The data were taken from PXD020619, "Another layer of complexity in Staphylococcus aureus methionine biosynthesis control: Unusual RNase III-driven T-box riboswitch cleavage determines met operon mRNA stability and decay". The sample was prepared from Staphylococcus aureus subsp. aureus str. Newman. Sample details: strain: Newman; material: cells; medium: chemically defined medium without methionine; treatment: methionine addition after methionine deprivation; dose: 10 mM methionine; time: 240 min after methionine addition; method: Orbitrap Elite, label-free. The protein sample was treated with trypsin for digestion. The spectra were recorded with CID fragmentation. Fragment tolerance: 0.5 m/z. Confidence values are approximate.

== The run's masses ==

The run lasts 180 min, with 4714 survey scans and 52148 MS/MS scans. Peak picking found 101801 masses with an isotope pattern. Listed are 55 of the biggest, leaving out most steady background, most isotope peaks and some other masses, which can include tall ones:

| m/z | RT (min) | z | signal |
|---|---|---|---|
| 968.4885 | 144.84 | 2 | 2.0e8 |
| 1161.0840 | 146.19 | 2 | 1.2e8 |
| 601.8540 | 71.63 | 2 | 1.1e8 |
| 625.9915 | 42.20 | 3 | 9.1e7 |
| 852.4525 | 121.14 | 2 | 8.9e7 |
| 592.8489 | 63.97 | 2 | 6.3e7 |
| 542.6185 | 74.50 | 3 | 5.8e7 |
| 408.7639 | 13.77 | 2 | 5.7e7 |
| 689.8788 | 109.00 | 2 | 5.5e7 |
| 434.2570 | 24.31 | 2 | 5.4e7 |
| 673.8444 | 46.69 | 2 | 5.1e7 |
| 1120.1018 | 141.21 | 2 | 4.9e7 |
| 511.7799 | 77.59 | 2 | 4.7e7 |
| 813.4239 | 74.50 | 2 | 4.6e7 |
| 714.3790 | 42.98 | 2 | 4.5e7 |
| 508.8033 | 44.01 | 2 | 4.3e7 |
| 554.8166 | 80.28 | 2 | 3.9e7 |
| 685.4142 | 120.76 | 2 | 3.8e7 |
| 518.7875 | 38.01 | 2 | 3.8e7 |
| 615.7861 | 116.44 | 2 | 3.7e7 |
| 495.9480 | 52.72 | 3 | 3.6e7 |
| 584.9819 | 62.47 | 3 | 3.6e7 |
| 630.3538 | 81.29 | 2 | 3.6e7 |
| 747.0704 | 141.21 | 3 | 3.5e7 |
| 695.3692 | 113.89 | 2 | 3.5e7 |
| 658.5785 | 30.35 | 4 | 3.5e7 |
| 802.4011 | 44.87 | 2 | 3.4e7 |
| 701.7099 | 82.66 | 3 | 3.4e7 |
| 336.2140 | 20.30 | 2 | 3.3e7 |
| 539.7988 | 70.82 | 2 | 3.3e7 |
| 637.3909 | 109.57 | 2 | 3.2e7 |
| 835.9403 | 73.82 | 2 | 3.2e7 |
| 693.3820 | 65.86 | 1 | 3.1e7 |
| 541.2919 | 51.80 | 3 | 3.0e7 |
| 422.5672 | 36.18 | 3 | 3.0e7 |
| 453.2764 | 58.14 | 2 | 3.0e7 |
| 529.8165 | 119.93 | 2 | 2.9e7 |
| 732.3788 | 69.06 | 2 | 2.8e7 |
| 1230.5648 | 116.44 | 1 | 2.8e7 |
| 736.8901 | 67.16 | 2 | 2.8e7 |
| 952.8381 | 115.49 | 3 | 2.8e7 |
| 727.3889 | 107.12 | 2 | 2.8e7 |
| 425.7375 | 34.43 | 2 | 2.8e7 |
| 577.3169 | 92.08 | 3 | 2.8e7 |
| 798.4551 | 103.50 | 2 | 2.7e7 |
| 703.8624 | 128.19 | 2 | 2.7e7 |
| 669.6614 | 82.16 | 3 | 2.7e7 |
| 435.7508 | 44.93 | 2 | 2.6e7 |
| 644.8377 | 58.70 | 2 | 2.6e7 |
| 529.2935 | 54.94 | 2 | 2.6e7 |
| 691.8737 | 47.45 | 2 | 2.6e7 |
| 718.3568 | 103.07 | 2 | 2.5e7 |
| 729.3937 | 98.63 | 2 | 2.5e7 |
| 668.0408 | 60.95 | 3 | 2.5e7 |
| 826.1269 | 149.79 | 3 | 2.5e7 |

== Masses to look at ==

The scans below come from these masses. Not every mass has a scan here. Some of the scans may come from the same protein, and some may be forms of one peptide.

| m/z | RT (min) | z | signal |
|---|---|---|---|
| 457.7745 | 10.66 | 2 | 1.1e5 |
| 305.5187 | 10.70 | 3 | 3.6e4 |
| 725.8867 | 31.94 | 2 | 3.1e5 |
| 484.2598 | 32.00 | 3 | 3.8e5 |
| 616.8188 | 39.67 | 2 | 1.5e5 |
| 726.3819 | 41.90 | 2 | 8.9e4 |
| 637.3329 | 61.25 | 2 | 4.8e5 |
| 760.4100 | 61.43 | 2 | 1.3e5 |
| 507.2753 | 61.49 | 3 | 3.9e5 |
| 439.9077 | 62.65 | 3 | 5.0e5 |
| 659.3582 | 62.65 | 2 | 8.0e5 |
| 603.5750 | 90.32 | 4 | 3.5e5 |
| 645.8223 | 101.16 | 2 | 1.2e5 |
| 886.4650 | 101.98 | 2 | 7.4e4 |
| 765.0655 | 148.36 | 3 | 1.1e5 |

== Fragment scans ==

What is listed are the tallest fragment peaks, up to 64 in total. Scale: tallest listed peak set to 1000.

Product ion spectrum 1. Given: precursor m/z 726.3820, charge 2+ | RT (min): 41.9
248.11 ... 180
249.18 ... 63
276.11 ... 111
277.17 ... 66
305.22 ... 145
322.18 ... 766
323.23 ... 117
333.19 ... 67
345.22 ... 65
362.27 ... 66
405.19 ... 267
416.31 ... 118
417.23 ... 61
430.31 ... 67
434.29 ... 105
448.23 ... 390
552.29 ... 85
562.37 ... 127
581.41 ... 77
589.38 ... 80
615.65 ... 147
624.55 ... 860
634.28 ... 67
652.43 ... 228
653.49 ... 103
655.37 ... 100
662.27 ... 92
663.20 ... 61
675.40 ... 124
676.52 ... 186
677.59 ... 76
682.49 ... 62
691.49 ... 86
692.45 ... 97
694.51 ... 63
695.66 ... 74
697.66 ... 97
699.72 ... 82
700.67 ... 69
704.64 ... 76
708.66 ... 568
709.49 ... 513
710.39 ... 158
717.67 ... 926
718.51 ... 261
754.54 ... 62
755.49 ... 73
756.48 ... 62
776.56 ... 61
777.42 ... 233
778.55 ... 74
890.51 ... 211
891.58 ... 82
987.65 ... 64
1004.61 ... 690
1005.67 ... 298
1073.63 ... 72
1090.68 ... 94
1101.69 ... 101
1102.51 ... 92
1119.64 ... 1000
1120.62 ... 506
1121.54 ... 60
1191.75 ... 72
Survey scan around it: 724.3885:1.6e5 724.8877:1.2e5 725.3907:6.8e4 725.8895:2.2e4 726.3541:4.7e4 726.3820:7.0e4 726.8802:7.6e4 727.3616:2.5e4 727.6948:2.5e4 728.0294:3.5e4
Assigned peaks:
* 362.27 = y3
* 589.38 = y5
* 676.52 = y6
* 777.42 = y7
* 890.51 = y8
* 1004.61 = y9
* 1119.64 = y10
* 624.55 = y11^2
* 333.19 = b3
* 448.23 = b4
* 562.37 = b5
* 675.40 = b6
* 776.56 = b7
* 1090.68 = b10
* 1191.75 = b11
* 345.22 = y3-NH3
* 987.65 = y9-NH3
* 1101.69 = y10-H2O
* 430.31 = b4-H2O
* 1073.63 = b10-NH3
* 305.22 = a3
* 717.67 = precursor-H2O^2
* 677.59 = y6 13C
* 778.55 = y7 13C
* 891.58 = y8 13C
* 1005.67 = y9 13C
* 1120.62 = y10 13C
Candidate sequences:
* GFKN[Deamidated]NLTSNLTNK | probable, 85%
* GFKNN[Deamidated]LTSNLTNK | unlikely, 15%
These differ only in where the modification sits.
Protein: Uncharacterized protein (NWMN_0948, A0A0H3KFN5)

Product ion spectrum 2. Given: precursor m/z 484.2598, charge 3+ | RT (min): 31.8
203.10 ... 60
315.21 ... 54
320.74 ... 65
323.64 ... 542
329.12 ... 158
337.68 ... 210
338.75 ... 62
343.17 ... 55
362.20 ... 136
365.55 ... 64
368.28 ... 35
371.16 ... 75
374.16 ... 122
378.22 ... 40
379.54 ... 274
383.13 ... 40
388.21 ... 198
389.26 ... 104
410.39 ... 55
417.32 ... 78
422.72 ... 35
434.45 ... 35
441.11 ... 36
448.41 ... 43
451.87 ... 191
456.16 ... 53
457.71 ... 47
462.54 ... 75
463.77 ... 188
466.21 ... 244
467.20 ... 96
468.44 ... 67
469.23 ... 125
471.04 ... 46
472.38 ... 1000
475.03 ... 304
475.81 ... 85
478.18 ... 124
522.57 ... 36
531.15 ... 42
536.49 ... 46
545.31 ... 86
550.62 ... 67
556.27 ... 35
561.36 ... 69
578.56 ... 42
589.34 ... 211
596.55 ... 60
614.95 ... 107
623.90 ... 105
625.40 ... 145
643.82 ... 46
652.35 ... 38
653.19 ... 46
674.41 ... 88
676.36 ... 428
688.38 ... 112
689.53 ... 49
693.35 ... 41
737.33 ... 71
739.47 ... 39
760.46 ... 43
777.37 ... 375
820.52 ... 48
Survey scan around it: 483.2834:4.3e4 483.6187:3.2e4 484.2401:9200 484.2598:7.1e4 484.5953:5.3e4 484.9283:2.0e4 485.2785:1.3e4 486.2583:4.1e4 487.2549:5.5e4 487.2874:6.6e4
Relative to scan 1, this peptide measures about 0.99 Da lighter. Recurring here: scan 1's y3, y5, y6 and y7.
Assigned peaks:
* 362.20 = y3
* 589.34 = y5
* 676.36 = y6
* 777.37 = y7
* 623.90 = y11^2
* 561.36 = b5
* 674.41 = b6
* 337.68 = b6^2
* 388.21 = b7^2
* 545.31 = b10^2
* 614.95 = y11-H2O^2
* 688.38 = y12-H2O^2
* 315.21 = b3-H2O
Candidate sequences:
* GFKNNLTSNLTNK | confident, 99%
Protein: Uncharacterized protein (NWMN_0948, A0A0H3KFN5)

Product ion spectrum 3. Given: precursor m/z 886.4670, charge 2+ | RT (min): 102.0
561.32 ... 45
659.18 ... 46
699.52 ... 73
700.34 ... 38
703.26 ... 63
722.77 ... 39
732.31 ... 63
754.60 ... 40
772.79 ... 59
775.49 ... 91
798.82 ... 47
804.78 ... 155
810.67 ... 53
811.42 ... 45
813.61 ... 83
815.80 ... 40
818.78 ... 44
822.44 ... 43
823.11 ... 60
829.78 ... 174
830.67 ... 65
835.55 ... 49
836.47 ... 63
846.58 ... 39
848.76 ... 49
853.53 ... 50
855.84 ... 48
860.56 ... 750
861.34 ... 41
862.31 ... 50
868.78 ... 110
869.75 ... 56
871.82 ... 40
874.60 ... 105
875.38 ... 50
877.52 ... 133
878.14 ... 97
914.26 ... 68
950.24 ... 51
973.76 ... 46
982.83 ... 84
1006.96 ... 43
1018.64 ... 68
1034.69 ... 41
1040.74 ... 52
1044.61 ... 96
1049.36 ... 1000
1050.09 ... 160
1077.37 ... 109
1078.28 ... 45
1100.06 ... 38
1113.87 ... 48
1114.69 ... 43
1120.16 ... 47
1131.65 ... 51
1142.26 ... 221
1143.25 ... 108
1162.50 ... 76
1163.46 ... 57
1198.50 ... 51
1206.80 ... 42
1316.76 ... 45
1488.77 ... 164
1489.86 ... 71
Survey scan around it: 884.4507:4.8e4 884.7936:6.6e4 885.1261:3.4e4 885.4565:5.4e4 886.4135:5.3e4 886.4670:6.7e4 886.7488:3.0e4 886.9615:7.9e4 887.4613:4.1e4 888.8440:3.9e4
Assigned peaks:
* 732.31 = y6
* 1040.74 = b9
* 1488.77 = b13
* 813.61 = b14^2
* 877.52 = precursor-H2O^2
* 1489.86 = b13 13C
Candidate sequences:
* DIIEDVNKIYGLDHK | probable, 90%
Protein: Uncharacterized protein (NWMN_0948, A0A0H3KFN5)

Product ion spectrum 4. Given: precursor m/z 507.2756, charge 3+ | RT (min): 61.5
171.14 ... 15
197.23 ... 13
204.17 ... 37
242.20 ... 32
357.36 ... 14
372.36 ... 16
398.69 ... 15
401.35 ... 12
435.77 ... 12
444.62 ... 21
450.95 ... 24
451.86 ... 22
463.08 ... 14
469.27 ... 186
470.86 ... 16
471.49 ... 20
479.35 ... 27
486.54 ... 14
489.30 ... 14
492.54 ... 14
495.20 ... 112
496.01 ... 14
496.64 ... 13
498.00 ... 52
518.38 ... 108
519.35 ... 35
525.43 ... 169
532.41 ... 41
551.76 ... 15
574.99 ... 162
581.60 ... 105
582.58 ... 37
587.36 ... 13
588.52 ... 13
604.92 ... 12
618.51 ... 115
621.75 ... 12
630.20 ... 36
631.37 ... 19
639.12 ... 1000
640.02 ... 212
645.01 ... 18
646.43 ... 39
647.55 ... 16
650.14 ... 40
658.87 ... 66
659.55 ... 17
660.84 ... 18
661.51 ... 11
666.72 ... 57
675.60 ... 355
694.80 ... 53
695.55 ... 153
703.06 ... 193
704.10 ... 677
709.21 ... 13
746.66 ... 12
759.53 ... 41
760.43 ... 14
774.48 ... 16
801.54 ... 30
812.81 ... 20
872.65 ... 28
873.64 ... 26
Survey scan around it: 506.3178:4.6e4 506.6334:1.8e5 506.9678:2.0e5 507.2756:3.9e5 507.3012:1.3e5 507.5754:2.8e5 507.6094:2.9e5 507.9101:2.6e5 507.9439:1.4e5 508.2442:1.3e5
Assigned peaks:
* 204.17 = y2
* 532.41 = y5
* 525.43 = y9^2
* 574.99 = y10^2
* 675.60 = y12^2
* 704.10 = y13^2
* 495.20 = b9^2
* 658.87 = b12^2
* 650.14 = b12-H2O^2
* 618.51 = b6 or y11^2
Candidate sequences:
* IGNSVFKIENVDGK | confident, 99%
Protein: Uncharacterized protein (NWMN_0948, A0A0H3KFN5)

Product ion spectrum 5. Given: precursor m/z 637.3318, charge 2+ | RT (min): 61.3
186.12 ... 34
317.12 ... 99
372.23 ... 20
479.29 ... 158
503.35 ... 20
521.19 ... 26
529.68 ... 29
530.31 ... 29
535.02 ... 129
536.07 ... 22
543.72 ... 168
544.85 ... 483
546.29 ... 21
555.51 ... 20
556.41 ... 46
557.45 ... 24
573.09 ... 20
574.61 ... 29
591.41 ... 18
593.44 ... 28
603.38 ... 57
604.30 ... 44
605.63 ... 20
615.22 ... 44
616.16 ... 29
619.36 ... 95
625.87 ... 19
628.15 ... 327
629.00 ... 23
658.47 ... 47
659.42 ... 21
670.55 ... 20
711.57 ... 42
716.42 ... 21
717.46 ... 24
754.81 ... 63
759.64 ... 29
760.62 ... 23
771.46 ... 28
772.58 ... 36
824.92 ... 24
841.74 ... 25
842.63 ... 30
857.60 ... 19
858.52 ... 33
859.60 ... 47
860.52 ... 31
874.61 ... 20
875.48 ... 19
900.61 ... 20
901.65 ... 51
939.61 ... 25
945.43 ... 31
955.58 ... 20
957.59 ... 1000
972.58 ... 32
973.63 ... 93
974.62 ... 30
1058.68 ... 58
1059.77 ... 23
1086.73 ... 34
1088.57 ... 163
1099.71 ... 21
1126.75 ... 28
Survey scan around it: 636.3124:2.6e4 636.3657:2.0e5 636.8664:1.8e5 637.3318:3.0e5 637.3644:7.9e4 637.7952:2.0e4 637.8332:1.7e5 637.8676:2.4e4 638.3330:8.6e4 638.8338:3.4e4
Assigned peaks:
* 658.47 = y5
* 957.59 = y8
* 479.29 = y8^2
* 1088.57 = y9
* 544.85 = y9^2
* 186.12 = b2
* 317.12 = b3
* 939.61 = y8-H2O
* 628.15 = precursor-H2O^2
* 659.42 = y5 13C
Candidate sequences:
* [Carbamidomethyl]-GAMPTTIQELR | likely, 65%
Protein: Uncharacterized protein (NWMN_0948, A0A0H3KFN5), if the peptide is right

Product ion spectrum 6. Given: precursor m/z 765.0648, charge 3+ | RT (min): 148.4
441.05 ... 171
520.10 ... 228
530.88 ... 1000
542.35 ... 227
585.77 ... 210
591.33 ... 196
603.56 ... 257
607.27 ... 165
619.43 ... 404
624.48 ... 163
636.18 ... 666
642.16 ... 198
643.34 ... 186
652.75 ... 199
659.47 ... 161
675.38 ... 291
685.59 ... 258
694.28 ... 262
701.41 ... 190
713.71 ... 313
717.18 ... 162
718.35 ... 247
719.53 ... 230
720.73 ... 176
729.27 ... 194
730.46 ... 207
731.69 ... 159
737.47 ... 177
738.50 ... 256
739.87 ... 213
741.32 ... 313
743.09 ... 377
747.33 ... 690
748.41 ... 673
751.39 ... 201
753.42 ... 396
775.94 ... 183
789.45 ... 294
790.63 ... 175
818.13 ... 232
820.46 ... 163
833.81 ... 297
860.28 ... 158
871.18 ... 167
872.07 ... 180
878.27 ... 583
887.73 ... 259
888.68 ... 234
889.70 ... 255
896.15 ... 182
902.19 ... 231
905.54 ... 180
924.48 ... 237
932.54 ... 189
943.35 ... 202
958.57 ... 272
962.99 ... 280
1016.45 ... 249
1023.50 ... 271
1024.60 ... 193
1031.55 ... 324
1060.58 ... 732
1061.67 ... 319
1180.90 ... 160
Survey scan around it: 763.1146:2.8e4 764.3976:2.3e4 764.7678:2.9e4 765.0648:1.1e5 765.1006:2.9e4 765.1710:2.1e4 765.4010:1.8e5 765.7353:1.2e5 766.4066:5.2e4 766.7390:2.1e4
Assigned peaks:
* 1060.58 = y10
* 530.88 = y10^2
* 636.18 = y12^2
* 607.27 = b6
* 738.50 = b7
* 924.48 = b9
* 1023.50 = b10
* 694.28 = b14^2
* 685.59 = y13^2 or b14-H2O^2
* 1024.60 = b10 13C
* 1061.67 = y10 13C
Candidate sequences:
* SLMSSTMSVVPIPGLDFGVDLK | likely, 65%
Protein: Uncharacterized protein (NWMN_0948, A0A0H3KFN5), if the peptide is right

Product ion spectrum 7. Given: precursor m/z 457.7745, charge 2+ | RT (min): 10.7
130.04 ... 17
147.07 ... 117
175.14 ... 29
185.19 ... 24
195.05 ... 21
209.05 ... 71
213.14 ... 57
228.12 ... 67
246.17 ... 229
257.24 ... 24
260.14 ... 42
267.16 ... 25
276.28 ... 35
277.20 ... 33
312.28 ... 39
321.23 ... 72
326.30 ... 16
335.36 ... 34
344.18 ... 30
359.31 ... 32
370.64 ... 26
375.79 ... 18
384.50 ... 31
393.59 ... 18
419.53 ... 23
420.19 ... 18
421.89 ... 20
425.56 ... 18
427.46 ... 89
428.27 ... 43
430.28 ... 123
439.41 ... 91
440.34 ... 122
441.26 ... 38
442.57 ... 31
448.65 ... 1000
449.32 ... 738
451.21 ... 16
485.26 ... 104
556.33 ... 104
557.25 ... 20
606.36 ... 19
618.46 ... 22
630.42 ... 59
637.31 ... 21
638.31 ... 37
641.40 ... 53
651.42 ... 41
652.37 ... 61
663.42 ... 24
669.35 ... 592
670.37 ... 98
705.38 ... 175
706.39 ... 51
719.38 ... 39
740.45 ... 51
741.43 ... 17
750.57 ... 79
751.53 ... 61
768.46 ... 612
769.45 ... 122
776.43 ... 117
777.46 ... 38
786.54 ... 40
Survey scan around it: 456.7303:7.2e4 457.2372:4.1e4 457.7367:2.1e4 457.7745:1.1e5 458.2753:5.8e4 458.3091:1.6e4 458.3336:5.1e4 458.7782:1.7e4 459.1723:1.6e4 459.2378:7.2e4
Assigned peaks:
* 147.07 = y1
* 246.17 = y2
* 359.31 = y3
* 430.28 = y4
* 630.42 = y6
* 786.54 = y7
* 485.26 = b4
* 556.33 = b5
* 669.35 = b6
* 768.46 = b7
* 267.16 = b2-H2O
* 651.42 = b6-H2O
* 652.37 = b6-NH3
* 257.24 = a2
* 641.40 = a6
* 740.45 = a7
* 448.65 = precursor-H2O^2
* 557.25 = b5 13C
* 670.37 = b6 13C
Candidate sequences:
* QRAEAIVK | confident, 99%
Protein: Uncharacterized protein (NWMN_0948, A0A0H3KFN5)

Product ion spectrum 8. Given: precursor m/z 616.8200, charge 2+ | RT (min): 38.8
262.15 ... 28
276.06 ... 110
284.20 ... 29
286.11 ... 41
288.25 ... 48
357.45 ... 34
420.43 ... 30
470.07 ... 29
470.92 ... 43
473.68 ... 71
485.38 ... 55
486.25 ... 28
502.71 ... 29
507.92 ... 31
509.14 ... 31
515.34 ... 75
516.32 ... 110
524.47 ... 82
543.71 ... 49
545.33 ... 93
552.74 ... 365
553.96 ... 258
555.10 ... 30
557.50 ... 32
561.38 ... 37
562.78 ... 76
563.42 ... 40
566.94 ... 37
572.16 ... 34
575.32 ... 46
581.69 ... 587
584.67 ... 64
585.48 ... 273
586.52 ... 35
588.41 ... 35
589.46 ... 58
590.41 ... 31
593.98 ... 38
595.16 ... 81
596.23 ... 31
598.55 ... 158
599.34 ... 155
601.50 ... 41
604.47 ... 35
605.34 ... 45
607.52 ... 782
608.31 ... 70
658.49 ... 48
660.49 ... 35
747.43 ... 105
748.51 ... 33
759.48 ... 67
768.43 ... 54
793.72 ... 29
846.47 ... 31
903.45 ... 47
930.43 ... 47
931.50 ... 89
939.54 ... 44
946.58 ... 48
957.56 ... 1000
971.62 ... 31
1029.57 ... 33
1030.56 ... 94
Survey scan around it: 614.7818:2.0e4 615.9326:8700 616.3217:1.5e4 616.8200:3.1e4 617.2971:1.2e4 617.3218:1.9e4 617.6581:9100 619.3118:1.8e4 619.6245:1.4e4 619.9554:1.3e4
Assigned peaks:
* 288.25 = y2
* 545.33 = y4
* 658.49 = y5
* 759.48 = y6
* 957.56 = y8
* 552.74 = y9^2
* 276.06 = b3
* 575.32 = b6
* 939.54 = y8-H2O
* 1030.56 = a10
* 607.52 = precursor-H2O^2
Candidate sequences:
* GAM[Oxidation]PTTIQELR | confident, 99%
Protein: Uncharacterized protein (NWMN_0948, A0A0H3KFN5)

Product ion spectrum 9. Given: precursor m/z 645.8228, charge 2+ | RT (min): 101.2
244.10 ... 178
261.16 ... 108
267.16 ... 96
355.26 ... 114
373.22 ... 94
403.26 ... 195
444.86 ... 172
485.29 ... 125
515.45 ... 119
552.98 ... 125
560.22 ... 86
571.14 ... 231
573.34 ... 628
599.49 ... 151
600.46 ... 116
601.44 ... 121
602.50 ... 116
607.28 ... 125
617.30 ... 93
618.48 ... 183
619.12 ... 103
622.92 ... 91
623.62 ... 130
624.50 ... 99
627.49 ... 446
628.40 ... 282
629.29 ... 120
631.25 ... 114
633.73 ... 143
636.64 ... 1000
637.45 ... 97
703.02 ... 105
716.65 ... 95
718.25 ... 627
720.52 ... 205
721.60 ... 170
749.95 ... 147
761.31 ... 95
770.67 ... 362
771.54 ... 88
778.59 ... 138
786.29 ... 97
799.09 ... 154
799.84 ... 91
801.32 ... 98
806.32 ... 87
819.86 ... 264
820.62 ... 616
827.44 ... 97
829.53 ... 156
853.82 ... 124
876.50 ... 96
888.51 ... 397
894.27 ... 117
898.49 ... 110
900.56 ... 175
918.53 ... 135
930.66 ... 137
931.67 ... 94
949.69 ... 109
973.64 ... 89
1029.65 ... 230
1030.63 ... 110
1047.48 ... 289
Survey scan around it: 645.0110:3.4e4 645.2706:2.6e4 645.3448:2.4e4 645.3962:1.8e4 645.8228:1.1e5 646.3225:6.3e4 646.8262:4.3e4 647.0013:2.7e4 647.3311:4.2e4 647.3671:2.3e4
Assigned peaks:
* 244.10 = y2
* 373.22 = y3
* 573.34 = y5
* 720.52 = y6
* 888.51 = y8
* 444.86 = y8^2
* 403.26 = b4
* 571.14 = b6
* 718.25 = b7
* 918.53 = b9
* 1047.48 = b10
* 355.26 = y3-H2O
* 801.32 = b8-H2O
* 636.64 = precursor-H2O^2
Candidate sequences:
* [Gln->pyro-Glu]-QGFSPAFTVEPK | confident, 99%
Protein: Uncharacterized protein SAV1352 (SAV1352, Q99UC6)

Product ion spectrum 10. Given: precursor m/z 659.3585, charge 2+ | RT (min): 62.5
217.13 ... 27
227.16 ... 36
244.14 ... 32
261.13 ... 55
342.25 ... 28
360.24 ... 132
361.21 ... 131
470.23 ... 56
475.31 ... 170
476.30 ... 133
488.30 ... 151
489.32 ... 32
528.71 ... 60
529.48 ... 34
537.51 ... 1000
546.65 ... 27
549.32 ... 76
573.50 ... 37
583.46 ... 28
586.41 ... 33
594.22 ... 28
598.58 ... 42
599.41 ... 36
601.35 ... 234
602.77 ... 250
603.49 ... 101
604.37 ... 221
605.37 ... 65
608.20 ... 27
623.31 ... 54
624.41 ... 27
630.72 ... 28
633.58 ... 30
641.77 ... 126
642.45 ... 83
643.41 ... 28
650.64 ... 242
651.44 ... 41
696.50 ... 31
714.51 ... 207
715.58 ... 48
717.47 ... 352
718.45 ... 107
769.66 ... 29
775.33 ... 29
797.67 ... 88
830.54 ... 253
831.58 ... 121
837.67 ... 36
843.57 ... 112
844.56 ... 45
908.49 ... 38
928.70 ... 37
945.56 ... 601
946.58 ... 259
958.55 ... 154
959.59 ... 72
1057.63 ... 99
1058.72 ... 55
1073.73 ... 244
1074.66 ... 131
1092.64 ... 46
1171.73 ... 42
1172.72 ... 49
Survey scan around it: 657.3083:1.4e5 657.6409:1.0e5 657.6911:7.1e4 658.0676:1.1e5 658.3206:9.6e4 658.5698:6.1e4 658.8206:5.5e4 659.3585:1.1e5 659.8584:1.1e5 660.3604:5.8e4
Assigned peaks:
* 261.13 = y2
* 360.24 = y3
* 475.31 = y4
* 604.37 = y5
* 717.47 = y6
* 830.54 = y7
* 945.56 = y8
* 1073.73 = y9
* 537.51 = y9^2
* 602.77 = y10^2
* 488.30 = b4
* 601.35 = b5
* 714.51 = b6
* 843.57 = b7
* 958.55 = b8
* 1057.63 = b9
* 1171.73 = b10
* 244.14 = y2-NH3
* 342.25 = y3-H2O
* 227.16 = b2-H2O
* 470.23 = b4-H2O
* 583.46 = b5-H2O
* 696.50 = b6-H2O
* 217.13 = a2
* 573.50 = a5
* 650.64 = precursor-H2O^2
* 489.32 = b4 13C
* 605.37 = y5 13C
* 715.58 = b6 13C
* 718.45 = y6 13C
* 831.58 = y7 13C
* 844.56 = b7 13C
* 946.58 = y8 13C
* 959.59 = b8 13C
* 1058.72 = b9 13C
* 1074.66 = y9 13C
Candidate sequences:
* LMKDIIEDVNK | confident, 99%
Protein: Uncharacterized protein (NWMN_0948, A0A0H3KFN5)

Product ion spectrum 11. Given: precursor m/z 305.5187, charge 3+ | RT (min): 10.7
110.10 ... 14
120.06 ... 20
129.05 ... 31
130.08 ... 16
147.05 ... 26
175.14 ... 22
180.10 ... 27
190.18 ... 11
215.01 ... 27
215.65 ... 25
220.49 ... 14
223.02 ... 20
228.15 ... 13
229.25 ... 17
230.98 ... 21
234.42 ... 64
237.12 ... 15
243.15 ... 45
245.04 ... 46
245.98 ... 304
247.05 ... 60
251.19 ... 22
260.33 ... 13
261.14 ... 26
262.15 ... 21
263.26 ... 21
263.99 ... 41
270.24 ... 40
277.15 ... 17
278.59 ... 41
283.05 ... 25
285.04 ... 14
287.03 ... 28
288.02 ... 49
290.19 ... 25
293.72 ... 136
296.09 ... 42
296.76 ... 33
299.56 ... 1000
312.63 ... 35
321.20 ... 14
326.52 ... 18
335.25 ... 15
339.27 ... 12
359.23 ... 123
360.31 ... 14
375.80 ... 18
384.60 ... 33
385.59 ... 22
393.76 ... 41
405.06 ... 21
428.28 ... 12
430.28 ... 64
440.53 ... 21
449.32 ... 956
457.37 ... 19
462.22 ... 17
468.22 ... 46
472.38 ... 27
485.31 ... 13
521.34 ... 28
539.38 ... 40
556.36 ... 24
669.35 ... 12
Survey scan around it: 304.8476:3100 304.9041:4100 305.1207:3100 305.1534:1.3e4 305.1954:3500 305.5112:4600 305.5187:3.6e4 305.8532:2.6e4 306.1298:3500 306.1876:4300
Same neutral mass as scan 7, in a different charge state and at about the same time. Shared peaks include that scan's b5, y1, y2, y3 and y4.
Assigned peaks:
* 147.05 = y1
* 245.98 = y2
* 359.23 = y3
* 430.28 = y4
* 215.65 = y4^2
* 393.76 = y7^2
* 556.36 = b5
* 299.56 = precursor-H2O^3
* 360.31 = y3 13C
Candidate sequences:
* QRAEAIVK | confident, 99%
Protein: Uncharacterized protein (NWMN_0948, A0A0H3KFN5)

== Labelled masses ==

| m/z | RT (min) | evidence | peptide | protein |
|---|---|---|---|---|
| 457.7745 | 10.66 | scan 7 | QRAEAIVK | Uncharacterized protein (A0A0H3KFN5) |
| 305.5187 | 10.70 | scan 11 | QRAEAIVK | Uncharacterized protein (A0A0H3KFN5) |
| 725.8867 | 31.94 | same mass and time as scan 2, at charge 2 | GFKNNLTSNLTNK | Uncharacterized protein (A0A0H3KFN5) |
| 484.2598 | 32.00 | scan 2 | GFKNNLTSNLTNK | Uncharacterized protein (A0A0H3KFN5) |
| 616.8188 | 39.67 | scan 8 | GAM[Oxidation]PTTIQELR | Uncharacterized protein (A0A0H3KFN5) |
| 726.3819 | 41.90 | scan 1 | GFKN[Deamidated]NLTSNLTNK (site uncertain) | Uncharacterized protein (A0A0H3KFN5) |
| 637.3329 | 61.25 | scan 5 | [Carbamidomethyl]-GAMPTTIQELR (uncertain) | Uncharacterized protein (A0A0H3KFN5), if the peptide is right |
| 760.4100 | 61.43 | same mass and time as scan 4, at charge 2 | IGNSVFKIENVDGK | Uncharacterized protein (A0A0H3KFN5) |
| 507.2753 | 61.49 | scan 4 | IGNSVFKIENVDGK | Uncharacterized protein (A0A0H3KFN5) |
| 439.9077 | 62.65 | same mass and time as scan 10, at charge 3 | LMKDIIEDVNK | Uncharacterized protein (A0A0H3KFN5) |
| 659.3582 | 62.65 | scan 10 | LMKDIIEDVNK | Uncharacterized protein (A0A0H3KFN5) |
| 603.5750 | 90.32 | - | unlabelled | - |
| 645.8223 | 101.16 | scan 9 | [Gln->pyro-Glu]-QGFSPAFTVEPK | SAV1352 |
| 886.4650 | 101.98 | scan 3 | DIIEDVNKIYGLDHK | Uncharacterized protein (A0A0H3KFN5) |
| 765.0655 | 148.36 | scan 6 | SLMSSTMSVVPIPGLDFGVDLK (uncertain) | Uncharacterized protein (A0A0H3KFN5), if the peptide is right |

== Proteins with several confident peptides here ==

- Scans 1, 2, 3, 4, 7, 8, 10 and 11: 6 peptides of Uncharacterized protein (NWMN_0948, A0A0H3KFN5). These scans cover residues 2-39, 43-50 and 75-92 of its 180 residues. Scans 5 and 6 may belong here too.